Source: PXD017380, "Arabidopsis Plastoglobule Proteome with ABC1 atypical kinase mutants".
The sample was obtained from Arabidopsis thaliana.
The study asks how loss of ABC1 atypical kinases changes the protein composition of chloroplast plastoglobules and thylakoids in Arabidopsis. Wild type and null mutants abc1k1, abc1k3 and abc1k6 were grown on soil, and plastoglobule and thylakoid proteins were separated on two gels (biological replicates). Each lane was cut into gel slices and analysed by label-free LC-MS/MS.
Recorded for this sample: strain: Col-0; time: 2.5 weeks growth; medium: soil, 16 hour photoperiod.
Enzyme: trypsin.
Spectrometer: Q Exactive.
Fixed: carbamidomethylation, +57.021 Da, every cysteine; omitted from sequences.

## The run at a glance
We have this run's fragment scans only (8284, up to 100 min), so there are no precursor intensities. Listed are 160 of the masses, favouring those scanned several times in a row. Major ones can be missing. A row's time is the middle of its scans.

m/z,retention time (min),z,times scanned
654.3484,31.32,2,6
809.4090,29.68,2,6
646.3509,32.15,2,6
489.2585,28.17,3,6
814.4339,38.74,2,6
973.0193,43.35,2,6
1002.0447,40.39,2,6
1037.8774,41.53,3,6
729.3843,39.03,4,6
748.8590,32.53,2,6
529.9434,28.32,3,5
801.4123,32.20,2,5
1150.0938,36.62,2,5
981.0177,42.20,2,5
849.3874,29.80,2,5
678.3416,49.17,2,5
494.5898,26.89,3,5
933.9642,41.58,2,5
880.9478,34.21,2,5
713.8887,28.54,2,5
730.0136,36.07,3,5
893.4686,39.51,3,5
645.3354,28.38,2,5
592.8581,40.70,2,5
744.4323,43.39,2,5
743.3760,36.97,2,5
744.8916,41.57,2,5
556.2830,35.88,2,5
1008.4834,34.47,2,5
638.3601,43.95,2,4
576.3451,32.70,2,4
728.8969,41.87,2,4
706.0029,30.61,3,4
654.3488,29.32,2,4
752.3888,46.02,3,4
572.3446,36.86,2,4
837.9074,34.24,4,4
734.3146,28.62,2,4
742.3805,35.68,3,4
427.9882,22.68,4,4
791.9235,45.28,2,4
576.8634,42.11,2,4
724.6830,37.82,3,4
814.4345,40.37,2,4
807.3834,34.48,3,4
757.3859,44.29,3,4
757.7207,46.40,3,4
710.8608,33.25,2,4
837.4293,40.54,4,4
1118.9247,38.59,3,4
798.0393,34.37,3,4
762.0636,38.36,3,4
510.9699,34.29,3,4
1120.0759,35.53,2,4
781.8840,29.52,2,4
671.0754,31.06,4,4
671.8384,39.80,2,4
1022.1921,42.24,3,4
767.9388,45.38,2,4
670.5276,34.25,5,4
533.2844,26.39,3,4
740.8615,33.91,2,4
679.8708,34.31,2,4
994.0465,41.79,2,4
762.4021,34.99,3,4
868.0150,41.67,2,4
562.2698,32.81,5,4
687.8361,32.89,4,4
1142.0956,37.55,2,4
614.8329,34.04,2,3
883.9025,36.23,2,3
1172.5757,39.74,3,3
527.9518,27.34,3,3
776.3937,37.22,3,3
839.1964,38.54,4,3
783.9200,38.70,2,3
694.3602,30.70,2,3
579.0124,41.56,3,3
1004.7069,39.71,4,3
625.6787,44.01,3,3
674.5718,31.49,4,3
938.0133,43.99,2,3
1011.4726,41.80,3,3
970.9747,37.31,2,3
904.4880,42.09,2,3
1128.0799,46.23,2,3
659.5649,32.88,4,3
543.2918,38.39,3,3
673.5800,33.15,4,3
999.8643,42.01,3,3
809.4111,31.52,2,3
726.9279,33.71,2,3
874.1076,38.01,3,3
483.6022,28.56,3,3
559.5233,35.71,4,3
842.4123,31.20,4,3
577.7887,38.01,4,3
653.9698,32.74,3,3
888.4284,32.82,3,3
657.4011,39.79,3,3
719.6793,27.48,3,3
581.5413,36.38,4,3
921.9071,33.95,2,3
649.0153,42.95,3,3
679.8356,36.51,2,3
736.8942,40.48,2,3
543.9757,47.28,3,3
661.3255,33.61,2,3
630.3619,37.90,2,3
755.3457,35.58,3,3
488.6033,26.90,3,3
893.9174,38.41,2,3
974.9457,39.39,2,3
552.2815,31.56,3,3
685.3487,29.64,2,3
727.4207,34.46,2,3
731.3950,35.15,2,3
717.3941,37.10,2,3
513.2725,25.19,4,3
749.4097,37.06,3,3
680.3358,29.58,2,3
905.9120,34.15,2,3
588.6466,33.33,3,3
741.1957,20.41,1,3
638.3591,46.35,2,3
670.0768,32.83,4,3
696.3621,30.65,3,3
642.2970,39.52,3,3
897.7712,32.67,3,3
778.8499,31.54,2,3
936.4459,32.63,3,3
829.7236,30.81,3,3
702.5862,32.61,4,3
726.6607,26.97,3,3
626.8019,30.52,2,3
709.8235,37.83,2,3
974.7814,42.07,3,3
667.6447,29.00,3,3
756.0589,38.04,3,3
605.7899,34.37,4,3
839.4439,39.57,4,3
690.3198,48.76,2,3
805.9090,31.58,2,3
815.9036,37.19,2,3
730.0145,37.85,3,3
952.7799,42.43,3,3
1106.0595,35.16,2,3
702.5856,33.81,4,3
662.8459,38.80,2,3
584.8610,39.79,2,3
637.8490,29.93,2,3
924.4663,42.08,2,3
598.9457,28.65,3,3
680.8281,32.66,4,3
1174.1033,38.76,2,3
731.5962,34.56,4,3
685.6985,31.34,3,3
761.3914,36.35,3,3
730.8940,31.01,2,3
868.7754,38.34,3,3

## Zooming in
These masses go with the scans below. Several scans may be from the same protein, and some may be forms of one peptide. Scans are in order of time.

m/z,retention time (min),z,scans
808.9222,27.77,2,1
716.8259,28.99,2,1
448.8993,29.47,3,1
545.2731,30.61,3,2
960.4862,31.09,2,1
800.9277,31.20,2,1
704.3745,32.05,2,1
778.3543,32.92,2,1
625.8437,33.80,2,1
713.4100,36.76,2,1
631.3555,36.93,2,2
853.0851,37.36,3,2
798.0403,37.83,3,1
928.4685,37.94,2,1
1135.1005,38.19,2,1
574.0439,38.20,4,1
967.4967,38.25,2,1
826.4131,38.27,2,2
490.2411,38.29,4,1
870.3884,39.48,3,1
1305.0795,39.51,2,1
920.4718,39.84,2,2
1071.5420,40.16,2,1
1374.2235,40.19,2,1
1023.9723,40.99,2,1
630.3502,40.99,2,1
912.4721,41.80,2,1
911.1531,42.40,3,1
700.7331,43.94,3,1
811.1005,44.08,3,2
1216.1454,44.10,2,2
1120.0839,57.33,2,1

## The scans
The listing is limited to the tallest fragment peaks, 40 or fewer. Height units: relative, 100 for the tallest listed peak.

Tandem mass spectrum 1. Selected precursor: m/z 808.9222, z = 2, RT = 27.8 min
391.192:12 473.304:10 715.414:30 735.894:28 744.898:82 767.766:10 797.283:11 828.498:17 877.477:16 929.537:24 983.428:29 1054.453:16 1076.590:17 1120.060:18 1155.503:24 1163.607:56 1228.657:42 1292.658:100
Fragment annotation: y4 at 473.30, y6 at 715.41, y7 at 828.50, y8 at 929.54, y9 at 1076.59, y10 at 1163.61, y11 at 1292.66, y13^2 at 744.90, y11-CH4SO at 1228.66, y13-H2O^2 at 735.89
Best hit: GAPVESM[Oxidation]TLNQQVVK, probability 99%

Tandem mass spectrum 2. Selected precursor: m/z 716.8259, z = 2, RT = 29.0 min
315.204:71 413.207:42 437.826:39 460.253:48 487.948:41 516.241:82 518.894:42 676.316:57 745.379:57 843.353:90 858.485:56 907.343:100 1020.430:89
Fragment annotation: y4 at 516.24, y7 at 907.34, y8 at 1020.43, b4 at 413.21, y7-CH4SO at 843.35
Best hit: GQNLLDM[Oxidation]EPEDR, probability 90%

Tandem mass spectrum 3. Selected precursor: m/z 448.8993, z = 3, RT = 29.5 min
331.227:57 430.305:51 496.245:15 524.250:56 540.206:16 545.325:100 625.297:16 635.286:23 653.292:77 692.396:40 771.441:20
Fragment annotation: y4 at 430.31, y5 at 545.33, y6 at 692.40, b5 at 524.25, b6 at 653.29, b6-H2O at 635.29, a6 at 625.30
Best hit: IHSGEEFDVALK, probability 90%

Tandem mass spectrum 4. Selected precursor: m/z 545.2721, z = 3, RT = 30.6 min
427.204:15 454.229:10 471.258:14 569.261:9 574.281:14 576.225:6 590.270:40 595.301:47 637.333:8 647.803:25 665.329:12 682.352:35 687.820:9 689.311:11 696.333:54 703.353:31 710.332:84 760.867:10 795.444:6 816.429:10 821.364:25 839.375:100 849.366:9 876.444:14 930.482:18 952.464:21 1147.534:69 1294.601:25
Fragment annotation: y4 at 595.30, y5 at 710.33, y6 at 839.38, y7 at 952.46, y12^2 at 760.87, b4 at 471.26, b6 at 682.35, b7 at 795.44, y6-H2O at 821.36, y11-H2O^2 at 687.82, b4-NH3 at 454.23, b6-NH3 at 665.33, PNIED internal at 569.26
Best hit: IKDNPNIEDCVFR[Methyl], probability 80%; alternatively IKDNPNIED[Methyl]CVFR, probability 5%
These differ only in where the modification sits.

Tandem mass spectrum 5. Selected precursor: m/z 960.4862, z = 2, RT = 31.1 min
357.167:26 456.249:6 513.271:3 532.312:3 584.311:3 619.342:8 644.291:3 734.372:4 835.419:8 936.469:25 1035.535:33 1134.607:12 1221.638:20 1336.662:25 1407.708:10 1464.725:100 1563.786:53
Fragment annotation: y10 at 1336.66, y11 at 1407.71, y12 at 1464.73, b4 at 456.25, b5 at 513.27, b6 at 584.31
Best hit: IADRGAEFVPAREWM[Oxidation]R, probability 60%

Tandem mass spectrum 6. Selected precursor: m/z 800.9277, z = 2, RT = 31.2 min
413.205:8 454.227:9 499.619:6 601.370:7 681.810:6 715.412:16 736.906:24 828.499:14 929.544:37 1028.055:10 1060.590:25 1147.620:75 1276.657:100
Compared with scan 1, the neutral mass is about 15.99 Da lighter. Shared peaks include scan 1's y6, y7 and y8. Shifted by that mass, divided by the ion's charge: that scan's y9 to 1060.59, y10 to 1147.62, y11 to 1276.66, y13^2 to 736.91.
Fragment annotation: y5 at 601.37, y6 at 715.41, y7 at 828.50, y8 at 929.54, y9 at 1060.59, y10 at 1147.62, y11 at 1276.66, y13^2 at 736.91, b5 at 454.23, PVES internal at 413.21
Best hit: GAPVESMTLNQQVVK, probability 99%

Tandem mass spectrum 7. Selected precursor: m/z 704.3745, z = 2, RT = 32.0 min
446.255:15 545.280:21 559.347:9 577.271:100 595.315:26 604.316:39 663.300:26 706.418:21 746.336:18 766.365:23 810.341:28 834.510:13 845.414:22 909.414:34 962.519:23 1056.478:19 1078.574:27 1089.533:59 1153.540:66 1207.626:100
Fragment annotation: y4 at 446.26, y5 at 559.35, y6 at 706.42, y7 at 834.51, y9 at 1078.57, y10 at 1207.63, y10^2 at 604.32, y10-H2O^2 at 595.32
Best hit: SIEDEKFLLADK, probability 99%

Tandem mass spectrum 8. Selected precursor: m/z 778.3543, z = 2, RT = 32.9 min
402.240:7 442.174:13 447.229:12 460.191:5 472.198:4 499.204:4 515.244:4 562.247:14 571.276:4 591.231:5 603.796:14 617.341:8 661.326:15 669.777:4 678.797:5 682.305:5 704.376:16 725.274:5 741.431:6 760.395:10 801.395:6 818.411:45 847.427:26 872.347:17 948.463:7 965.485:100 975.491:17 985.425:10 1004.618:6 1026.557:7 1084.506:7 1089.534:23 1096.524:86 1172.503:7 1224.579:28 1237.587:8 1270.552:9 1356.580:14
Fragment annotation: y4 at 402.24, y6 at 617.34, y7 at 704.38, y8 at 818.41, y9 at 965.49, y10 at 1096.52, y11 at 1224.58, b4 at 460.19, b5 at 591.23, y8-NH3 at 801.40, y9-NH3 at 948.46, y11-H2O^2 at 603.80, b4-H2O at 442.17
Best hit: EAMQMFNSSQIGGR, probability 99%

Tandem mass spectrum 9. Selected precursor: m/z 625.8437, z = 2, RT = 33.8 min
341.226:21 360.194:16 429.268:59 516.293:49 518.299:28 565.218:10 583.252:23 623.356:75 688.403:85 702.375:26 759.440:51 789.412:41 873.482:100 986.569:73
Fragment annotation: y4 at 518.30, y6 at 688.40, y7 at 759.44, y8 at 873.48, y9 at 986.57, b3-H2O at 360.19
Best hit: YTLNAGITELR, probability 99%

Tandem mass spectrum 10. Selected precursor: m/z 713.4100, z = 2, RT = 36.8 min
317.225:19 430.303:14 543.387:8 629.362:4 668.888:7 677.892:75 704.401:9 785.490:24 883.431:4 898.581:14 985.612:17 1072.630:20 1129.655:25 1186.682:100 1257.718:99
Fragment annotation: y4 at 430.30, y5 at 543.39, y7 at 785.49, y8 at 898.58, y9 at 985.61, y10 at 1072.63, y11 at 1129.66, y12 at 1186.68, y13 at 1257.72, y13^2 at 629.36, y14^2 at 677.89, b10 at 883.43, y14-H2O^2 at 668.89, parent-H2O^2 at 704.40
Best hit: APAGGSSINQLLGIK, probability 99%

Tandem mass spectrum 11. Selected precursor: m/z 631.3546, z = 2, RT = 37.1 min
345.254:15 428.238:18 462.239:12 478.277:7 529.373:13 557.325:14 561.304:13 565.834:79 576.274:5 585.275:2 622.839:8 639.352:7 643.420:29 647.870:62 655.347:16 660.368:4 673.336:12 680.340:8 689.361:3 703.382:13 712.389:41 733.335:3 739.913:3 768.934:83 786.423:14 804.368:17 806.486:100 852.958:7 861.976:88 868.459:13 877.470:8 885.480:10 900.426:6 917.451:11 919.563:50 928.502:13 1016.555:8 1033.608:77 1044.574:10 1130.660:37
Fragment annotation: y3 at 345.25, y5 at 529.37, y6 at 643.42, y7 at 806.49, y8 at 919.56, y9 at 1033.61, y10 at 1130.66, y10^2 at 565.83, b6 at 733.34, b7 at 804.37, b8 at 917.45, y10-NH3^2 at 557.33, b8-NH3 at 900.43, parent-NH3^2 at 622.84, IYNA internal at 462.24, PNIYNA internal at 673.34
Best hit: MPNIYNALVVK, probability 99%

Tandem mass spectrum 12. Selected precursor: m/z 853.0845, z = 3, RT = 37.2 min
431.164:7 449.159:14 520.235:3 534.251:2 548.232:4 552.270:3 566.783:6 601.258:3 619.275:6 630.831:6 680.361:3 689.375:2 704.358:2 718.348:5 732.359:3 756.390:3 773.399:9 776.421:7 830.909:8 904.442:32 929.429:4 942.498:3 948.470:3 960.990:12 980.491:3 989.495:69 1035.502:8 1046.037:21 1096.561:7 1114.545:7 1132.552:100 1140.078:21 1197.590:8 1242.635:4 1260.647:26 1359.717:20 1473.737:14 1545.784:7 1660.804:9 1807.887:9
Fragment annotation: y8 at 776.42, y10 at 948.47, y11 at 1035.50, y12 at 1132.55, y12^2 at 566.78, y13 at 1260.65, y13^2 at 630.83, y14 at 1359.72, y14^2 at 680.36, y16 at 1545.78, y16^2 at 773.40, y17 at 1660.80, y17^2 at 830.91, y18 at 1807.89, y18^2 at 904.44, y19^2 at 960.99, y20^2 at 989.50, y21^2 at 1046.04, y22^2 at 1096.56, y23^2 at 1140.08, y24^2 at 1197.59, y12-H2O at 1114.55, y13-H2O at 1242.64, y20-H2O^2 at 980.49, b6-H2O at 619.28, b7-H2O at 732.36
Best hit: YDSTLGIFDADVKPSGDSALSVDGK, probability 99%

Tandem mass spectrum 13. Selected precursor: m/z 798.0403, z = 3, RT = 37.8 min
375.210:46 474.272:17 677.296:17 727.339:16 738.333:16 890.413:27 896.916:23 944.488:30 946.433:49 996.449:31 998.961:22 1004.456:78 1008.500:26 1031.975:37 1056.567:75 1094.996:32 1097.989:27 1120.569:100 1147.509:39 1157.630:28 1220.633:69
Fragment annotation: -
Best hit: unknown

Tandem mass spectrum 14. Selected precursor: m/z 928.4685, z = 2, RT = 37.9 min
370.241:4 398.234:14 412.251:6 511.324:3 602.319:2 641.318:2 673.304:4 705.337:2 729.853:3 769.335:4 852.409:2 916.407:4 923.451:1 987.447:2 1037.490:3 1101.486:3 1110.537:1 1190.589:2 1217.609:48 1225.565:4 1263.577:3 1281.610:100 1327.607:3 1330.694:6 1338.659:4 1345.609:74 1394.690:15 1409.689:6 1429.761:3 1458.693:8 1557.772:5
Fragment annotation: y7 at 769.34, y8 at 916.41, y9 at 987.45, y10 at 1101.49, y12 at 1345.61, y12^2 at 673.30, y13 at 1458.69, y13^2 at 729.85, y14 at 1557.77, b4 at 398.23, b5 at 511.32, y7-CH4SO at 705.34, y8-CH4SO at 852.41, y9-CH4SO at 923.45, y10-CH4SO at 1037.49, y12-CH4SO at 1281.61, y12-H2O at 1327.61, y13-CH4SO at 1394.69
Best hit: AQVVIPFNAFGTM[Oxidation]AM[Oxidation]AR, probability 90%

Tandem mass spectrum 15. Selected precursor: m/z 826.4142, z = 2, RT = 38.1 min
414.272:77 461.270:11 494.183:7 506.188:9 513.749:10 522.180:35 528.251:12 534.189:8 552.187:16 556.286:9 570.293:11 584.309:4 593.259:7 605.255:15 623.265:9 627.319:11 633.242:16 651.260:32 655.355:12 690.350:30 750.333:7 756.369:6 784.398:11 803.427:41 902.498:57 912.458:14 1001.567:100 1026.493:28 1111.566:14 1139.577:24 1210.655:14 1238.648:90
Fragment annotation: y5 at 461.27, y7 at 690.35, y8 at 803.43, y9 at 902.50, y10 at 1001.57, b5 at 552.19, b6 at 651.26, b7 at 750.33, b6-H2O at 633.24, a6 at 623.27
Best hit: DSPLDVVVINDTGGVK + an aluminium ion in place of three protons (+23.958 Da) (site open), probability 40%

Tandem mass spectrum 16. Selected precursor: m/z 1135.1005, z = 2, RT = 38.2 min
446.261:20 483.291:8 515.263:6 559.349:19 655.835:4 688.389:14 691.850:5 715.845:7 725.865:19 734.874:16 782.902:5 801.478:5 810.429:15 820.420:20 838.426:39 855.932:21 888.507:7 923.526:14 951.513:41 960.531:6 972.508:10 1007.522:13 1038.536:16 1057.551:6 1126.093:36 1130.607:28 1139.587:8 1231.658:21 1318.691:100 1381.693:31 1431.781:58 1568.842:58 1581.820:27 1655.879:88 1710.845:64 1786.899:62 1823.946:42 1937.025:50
Fragment annotation: y4 at 446.26, y5 at 559.35, y6 at 688.39, y7 at 801.48, y8 at 888.51, y12 at 1130.61, y13 at 1231.66, y14 at 1318.69, y15 at 1431.78, y16 at 1568.84, y17 at 1655.88, y18 at 1786.90, y21^2 at 1007.52, b6 at 483.29, b9 at 838.43, b10 at 951.51, b11 at 1038.54, b12 at 1139.59, b15^2 at 655.84, b16 at 1381.69, b17^2 at 734.87, b18 at 1581.82, b19 at 1710.85, b19^2 at 855.93, b20 at 1823.95, b21 at 1937.03, b9-H2O at 820.42, b17-H2O^2 at 725.87, a9 at 810.43, parent-H2O^2 at 1126.09
Best hit: VGVAGVMSHISTGGGASLELLEGK, probability 99%

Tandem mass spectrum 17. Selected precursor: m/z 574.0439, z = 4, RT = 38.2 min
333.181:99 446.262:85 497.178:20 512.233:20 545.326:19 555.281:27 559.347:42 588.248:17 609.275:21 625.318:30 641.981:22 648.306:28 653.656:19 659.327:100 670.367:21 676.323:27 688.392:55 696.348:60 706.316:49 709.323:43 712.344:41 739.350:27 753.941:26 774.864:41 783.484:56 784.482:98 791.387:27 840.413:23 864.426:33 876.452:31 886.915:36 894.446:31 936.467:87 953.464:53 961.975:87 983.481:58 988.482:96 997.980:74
Fragment annotation: y3 at 333.18, y4 at 446.26, y5 at 559.35, y6 at 712.34, y17^2 at 840.41, y8-H2O at 894.45
Best hit: VGVAGVMSHISTGGGASLELLEGK with an aluminium ion in place of three protons (+23.958 Da) (unlocalised), probability 40%

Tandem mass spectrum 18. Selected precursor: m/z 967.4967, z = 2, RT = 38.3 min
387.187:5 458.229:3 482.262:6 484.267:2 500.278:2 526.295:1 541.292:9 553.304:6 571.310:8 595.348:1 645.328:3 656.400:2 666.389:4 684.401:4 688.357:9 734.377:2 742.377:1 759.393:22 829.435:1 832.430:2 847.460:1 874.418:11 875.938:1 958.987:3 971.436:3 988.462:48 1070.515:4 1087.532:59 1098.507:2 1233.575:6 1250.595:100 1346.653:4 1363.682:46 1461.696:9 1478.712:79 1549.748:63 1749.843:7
Fragment annotation: y4 at 484.27, y5 at 541.29, y6 at 688.36, y7 at 759.39, y8 at 874.42, y9 at 988.46, y10 at 1087.53, y11 at 1250.60, y12 at 1363.68, y13 at 1478.71, y14 at 1549.75, b6 at 571.31, b7 at 684.40, b8 at 847.46, y9-NH3 at 971.44, y10-NH3 at 1070.52, y11-NH3 at 1233.58, y12-NH3 at 1346.65, y13-NH3 at 1461.70, b6-H2O at 553.30, b7-H2O at 666.39, a7 at 656.40, parent-NH3^2 at 958.99, SLAD internal at 387.19
Best hit: LASLADLYVNDAFGTAHR, probability 99%

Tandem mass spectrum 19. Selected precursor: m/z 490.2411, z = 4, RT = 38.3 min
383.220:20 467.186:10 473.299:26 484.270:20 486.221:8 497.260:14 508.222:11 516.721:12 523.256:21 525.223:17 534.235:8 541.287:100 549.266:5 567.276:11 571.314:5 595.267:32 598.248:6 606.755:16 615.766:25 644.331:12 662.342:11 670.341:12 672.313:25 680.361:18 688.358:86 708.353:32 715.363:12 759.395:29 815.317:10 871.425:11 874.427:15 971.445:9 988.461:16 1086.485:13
Relative to scan 18, the neutral mass is about 23.96 Da heavier. Shared peaks include that scan's y4, y5, y6, y7, y8 and y9. Shifted by that mass: scan 18's b6 to 595.27, b7 to 708.35, b8 to 871.43.
Fragment annotation: y3 at 383.22, y4 at 484.27, y5 at 541.29, y6 at 688.36, y7 at 759.40, y8 at 874.43, y9 at 988.46, b6 at 595.27, b7 at 708.35, b8 at 871.43, y6-H2O at 670.34, y9-NH3 at 971.45, y9-NH3^2 at 486.22, a6 at 567.28, a7 at 680.36
Best hit: LASLADLYVNDAFGTAHR, carrying an aluminium ion in place of three protons (+23.958 Da) at an undetermined site, probability 90%

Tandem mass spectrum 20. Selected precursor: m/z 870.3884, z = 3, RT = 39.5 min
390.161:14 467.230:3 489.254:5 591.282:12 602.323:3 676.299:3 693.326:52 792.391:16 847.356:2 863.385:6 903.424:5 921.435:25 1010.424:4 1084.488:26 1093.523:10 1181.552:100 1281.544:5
Fragment annotation: y3 at 467.23, y5 at 693.33, y6 at 792.39, y7 at 921.44, y8 at 1084.49, y9 at 1181.55, y9^2 at 591.28, b8 at 863.39, b9 at 1010.42, b12 at 1281.54, y5-NH3 at 676.30, y7-H2O at 903.42
Best hit: YVGGIEEDM[Oxidation]VDGFPYEVPEEYR, probability 90%

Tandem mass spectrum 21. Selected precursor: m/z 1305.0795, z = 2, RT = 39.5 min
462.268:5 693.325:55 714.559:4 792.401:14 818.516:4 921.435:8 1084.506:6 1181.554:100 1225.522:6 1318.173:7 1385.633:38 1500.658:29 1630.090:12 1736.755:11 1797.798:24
The same neutral mass as scan 20, at another charge and at about the same time. The peaks in common include that scan's y5, y6, y7, y8 and y9.
Fragment annotation: y5 at 693.33, y6 at 792.40, y7 at 921.44, y8 at 1084.51, y9 at 1181.55, y11 at 1385.63, y12 at 1500.66, y15-CH4SO at 1797.80
Best hit: YVGGIEEDM[Oxidation]VDGFPYEVPEEYR, probability 90%

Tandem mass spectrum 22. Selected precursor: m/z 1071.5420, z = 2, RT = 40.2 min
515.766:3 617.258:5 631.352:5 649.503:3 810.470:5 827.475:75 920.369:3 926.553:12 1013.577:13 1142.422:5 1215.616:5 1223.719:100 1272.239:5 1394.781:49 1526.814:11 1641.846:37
Fragment annotation: y7 at 631.35, y9 at 827.48, y10 at 926.55, y11 at 1013.58, y13 at 1223.72, y15 at 1394.78, b6 at 617.26
Best hit: GMDVVDMGNPLSVPVGGATLGR, probability 90%

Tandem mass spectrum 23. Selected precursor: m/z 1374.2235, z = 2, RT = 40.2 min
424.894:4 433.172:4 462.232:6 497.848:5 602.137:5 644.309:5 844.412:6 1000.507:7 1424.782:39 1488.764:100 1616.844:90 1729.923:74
Fragment annotation: y13 at 1488.76, y15 at 1616.84, y16 at 1729.92, b5 at 462.23, y13-CH4SO at 1424.78, b11-H2O at 1000.51
Best hit: GVSFAVADASILGAPVESM[Oxidation]TLNQQVVK, probability 60%

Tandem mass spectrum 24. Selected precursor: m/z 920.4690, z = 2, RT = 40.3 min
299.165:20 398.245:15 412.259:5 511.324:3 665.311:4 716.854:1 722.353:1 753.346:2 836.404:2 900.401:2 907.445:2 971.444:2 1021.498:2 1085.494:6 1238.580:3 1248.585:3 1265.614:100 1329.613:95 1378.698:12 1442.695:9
Fragment annotation: y7 at 753.35, y8 at 900.40, y9 at 971.44, y10 at 1085.49, y12 at 1329.61, y12^2 at 665.31, y13 at 1442.70, b4 at 398.25, b5 at 511.32, y9-CH4SO at 907.45, y10-CH4SO at 1021.50, y12-CH4SO at 1265.61, y13-CH4SO at 1378.70
Best hit: AQVVIPFNAFGTM[Oxidation]AMAR, probability 45%; alternatively AQVVIPFNAFGTMAM[Oxidation]AR, probability 40%
These differ only in where the modification sits.

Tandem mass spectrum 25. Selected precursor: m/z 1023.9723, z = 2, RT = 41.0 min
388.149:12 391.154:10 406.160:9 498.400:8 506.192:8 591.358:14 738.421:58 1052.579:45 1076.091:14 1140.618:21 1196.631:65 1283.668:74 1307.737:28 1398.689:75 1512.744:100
Fragment annotation: y4 at 591.36, y5 at 738.42, y8 at 1052.58, y10 at 1196.63, y11 at 1283.67, y12 at 1398.69, y13 at 1512.74, b3 at 406.16, b3-H2O at 388.15, FEND internal at 506.19
Best hit: EEFENDSGSSQVFW[Dioxidation]LLK, probability 85%

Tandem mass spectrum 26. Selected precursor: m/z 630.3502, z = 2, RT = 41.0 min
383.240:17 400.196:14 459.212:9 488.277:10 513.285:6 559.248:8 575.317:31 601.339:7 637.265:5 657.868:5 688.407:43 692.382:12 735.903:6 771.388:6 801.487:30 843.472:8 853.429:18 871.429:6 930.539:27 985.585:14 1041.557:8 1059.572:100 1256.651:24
Fragment annotation: y4 at 488.28, y5 at 575.32, y6 at 688.41, y7 at 801.49, y8 at 930.54, y9 at 1059.57, b4 at 459.21, y9-H2O at 1041.56
Best hit: TVEEIISALER, probability 99%

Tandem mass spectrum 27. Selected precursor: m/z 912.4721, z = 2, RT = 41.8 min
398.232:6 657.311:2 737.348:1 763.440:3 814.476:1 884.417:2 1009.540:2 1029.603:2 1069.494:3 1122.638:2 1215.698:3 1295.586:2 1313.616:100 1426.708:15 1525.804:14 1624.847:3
Relative to scan 14, the neutral mass is about 31.99 Da lighter. Moved by the same mass, divided by the ion's charge: scan 14's y7 to 737.35, y8 to 884.42, y10 to 1069.49, y12 to 1313.62, y12^2 to 657.31.
Fragment annotation: y7 at 737.35, y8 at 884.42, y10 at 1069.49, y12 at 1313.62, y12^2 at 657.31, y13 at 1426.71, y15 at 1624.85
Best hit: AQVVIPFNAFGTMAMAR, probability 90%

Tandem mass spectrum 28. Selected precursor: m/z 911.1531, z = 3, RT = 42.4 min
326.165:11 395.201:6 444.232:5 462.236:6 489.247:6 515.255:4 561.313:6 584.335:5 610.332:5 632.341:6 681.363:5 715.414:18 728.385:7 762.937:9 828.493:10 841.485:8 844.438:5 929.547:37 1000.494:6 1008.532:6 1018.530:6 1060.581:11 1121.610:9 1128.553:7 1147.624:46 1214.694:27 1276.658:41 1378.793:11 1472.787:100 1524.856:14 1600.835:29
Compared with scan 6, this peptide measures about 1130.60 Da heavier. Shared peaks include that scan's y6, y7, y8, y9, y10 and y11.
Fragment annotation: y6 at 715.41, y7 at 828.49, y8 at 929.55, y9 at 1060.58, y10 at 1147.62, y11 at 1276.66, y13 at 1472.79, y15 at 1600.84, b5 at 462.24, b6 at 561.31, b7 at 632.34, b11 at 1018.53, y5-NH3 at 584.34, y13-NH3^2 at 728.39, b5-H2O at 444.23, b11-H2O at 1000.49
Best hit: GVSFAVADASILGAPVESMTLNQQVVK, probability 90%

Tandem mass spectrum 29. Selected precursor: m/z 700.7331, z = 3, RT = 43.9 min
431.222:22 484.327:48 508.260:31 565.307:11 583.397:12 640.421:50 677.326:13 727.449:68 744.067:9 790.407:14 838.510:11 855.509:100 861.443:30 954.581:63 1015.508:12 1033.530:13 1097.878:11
Fragment annotation: y4 at 484.33, y5 at 583.40, y6 at 640.42, y7 at 727.45, y8 at 855.51, y9 at 954.58, b6 at 677.33, b7 at 790.41, b8 at 861.44, b10 at 1033.53
Best hit: TM[Oxidation]VITDLAATLVQSGVPVIR, probability 99%

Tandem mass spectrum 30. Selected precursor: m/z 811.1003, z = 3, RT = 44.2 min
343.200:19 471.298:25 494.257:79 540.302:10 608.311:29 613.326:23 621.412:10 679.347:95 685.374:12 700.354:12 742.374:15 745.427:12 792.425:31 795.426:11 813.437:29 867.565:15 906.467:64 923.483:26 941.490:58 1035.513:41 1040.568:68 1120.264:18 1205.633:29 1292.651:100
Fragment annotation: y4 at 494.26, y5 at 608.31, y6 at 679.35, y7 at 792.43, y8 at 906.47, y9 at 1035.51, y11 at 1205.63, y12 at 1292.65, b6 at 613.33, b7 at 700.35, b8 at 813.44, b9 at 941.49, b10 at 1040.57, b8-H2O at 795.43, b9-H2O at 923.48, VVSG internal at 343.20
Best hit: VGDVIESIQVVSGLENLANPSYK, probability 99%

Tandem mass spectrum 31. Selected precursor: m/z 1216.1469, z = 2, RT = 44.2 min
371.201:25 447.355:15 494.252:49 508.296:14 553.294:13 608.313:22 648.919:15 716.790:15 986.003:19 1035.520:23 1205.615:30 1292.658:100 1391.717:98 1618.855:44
The same neutral mass as scan 30, at another charge and at about the same time. Shared peaks include scan 30's y4, y5, y9, y11 and y12.
Fragment annotation: y4 at 494.25, y5 at 608.31, y9 at 1035.52, y11 at 1205.62, y12 at 1292.66, y13 at 1391.72, y15 at 1618.86, b4 at 371.20
Best hit: VGDVIESIQVVSGLENLANPSYK, probability 90%

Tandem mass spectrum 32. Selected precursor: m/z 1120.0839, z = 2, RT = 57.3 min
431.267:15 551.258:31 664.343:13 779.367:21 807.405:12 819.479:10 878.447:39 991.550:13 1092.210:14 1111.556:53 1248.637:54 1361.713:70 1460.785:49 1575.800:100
Fragment annotation: y6 at 807.41, y7 at 878.45, y8 at 991.55, b11 at 1248.64, b12 at 1361.71, parent-NH3^2 at 1111.56
Best hit: SGYTHM[Oxidation]LKRGTIAWLFADR, probability 50%

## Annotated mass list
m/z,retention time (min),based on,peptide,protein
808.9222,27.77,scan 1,GAPVESM[Oxidation]TLNQQVVK,ESM1
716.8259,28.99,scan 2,GQNLLDM[Oxidation]EPEDR,ABCI6
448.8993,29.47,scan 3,IHSGEEFDVALK,CDSP32
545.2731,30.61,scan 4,IKDNPNIEDCVFR[Methyl] (site uncertain),CYP38
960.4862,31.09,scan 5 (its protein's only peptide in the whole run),IADRGAEFVPAREWM[Oxidation]R (uncertain),"hypothetical protein (A0A654GF01), if the peptide is right (rests on one peptide)"
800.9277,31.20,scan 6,GAPVESMTLNQQVVK,ESM1
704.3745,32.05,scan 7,SIEDEKFLLADK,GrpE protein homolog (Q9XQC7)
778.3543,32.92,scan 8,EAMQMFNSSQIGGR,CP33
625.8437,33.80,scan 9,YTLNAGITELR,PAT
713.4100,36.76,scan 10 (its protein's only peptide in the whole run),APAGGSSINQLLGIK,CHLG (rests on one peptide)
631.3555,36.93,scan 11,MPNIYNALVVK,atpB
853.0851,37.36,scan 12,YDSTLGIFDADVKPSGDSALSVDGK,GAPA2
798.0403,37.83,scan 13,unknown,-
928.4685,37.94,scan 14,AQVVIPFNAFGTM[Oxidation]AM[Oxidation]AR,CYP38
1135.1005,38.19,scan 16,VGVAGVMSHISTGGGASLELLEGK,PGK1 (or a close relative)
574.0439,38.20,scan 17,VGVAGVMSHISTGGGASLELLEGK with an aluminium ion in place of three protons (+23.958 Da) (unlocalised) (only a guess),"PGK1 (or a close relative), if the peptide is right"
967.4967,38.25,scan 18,LASLADLYVNDAFGTAHR,PGK1 (or a close relative)
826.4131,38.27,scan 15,DSPLDVVVINDTGGVK with an aluminium ion in place of three protons (+23.958 Da); the site is not settled (only a guess),"GAPA2, if the peptide is right"
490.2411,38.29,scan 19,LASLADLYVNDAFGTAHR + an aluminium ion in place of three protons (+23.958 Da) (site open),PGK1 (or a close relative)
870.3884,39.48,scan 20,YVGGIEEDM[Oxidation]VDGFPYEVPEEYR,CYP38
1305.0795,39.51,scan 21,YVGGIEEDM[Oxidation]VDGFPYEVPEEYR,CYP38
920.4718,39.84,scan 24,AQVVIPFNAFGTM[Oxidation]AMAR (site uncertain),CYP38
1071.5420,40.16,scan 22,GMDVVDMGNPLSVPVGGATLGR,atpB
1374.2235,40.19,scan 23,GVSFAVADASILGAPVESM[Oxidation]TLNQQVVK (uncertain),"ESM1, if the peptide is right"
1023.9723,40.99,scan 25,EEFENDSGSSQVFW[Dioxidation]LLK,CYP38
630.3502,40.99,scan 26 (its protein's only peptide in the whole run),TVEEIISALER,CHY1 (rests on one peptide)
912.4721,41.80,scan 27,AQVVIPFNAFGTMAMAR,CYP38
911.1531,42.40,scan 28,GVSFAVADASILGAPVESMTLNQQVVK,ESM1
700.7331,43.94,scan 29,TM[Oxidation]VITDLAATLVQSGVPVIR,PAT
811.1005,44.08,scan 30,VGDVIESIQVVSGLENLANPSYK,CYP38
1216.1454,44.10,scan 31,VGDVIESIQVVSGLENLANPSYK,CYP38
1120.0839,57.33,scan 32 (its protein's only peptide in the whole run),SGYTHM[Oxidation]LKRGTIAWLFADR (only a guess),"hypothetical protein (A0A7G2EM80), if the peptide is right (rests on one peptide)"

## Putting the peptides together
- Scans 1, 6 and 28: 2 peptides of GDSL esterase/lipase ESM1 (ESM1, Q9LJG3). These scans cover residues 111-137 of its 392 residues. Scan 23 may belong here too.
- Scans 4, 14, 20, 21, 24, 25, 27, 30 and 31: 5 peptides of Peptidyl-prolyl cis-trans isomerase CYP38, chloroplastic (CYP38, Q9SSA5). These scans cover residues 209-230, 247-259, 345-378 and 412-434 of its 437 residues.
- Scans 9 and 29: 2 peptides of Bifunctional aspartate aminotransferase and glutamate/aspartate-prephenate aminotransferase (PAT, Q9SIE1). These scans cover residues 84-103 and 132-142 of its 475 residues.
- Scans 11 and 22: 2 peptides of ATP synthase subunit beta, chloroplastic (atpB, P19366). These scans cover residues 40-50 and 88-109 of its 498 residues.
- Scans 16, 18 and 19: 2 peptides of Phosphoglycerate kinase 1, chloroplastic (PGK1, Q9LD57). These scans cover residues 213-230 and 442-465 of its 481 residues. Each could also come from a close relative. Scan 17 may belong here too.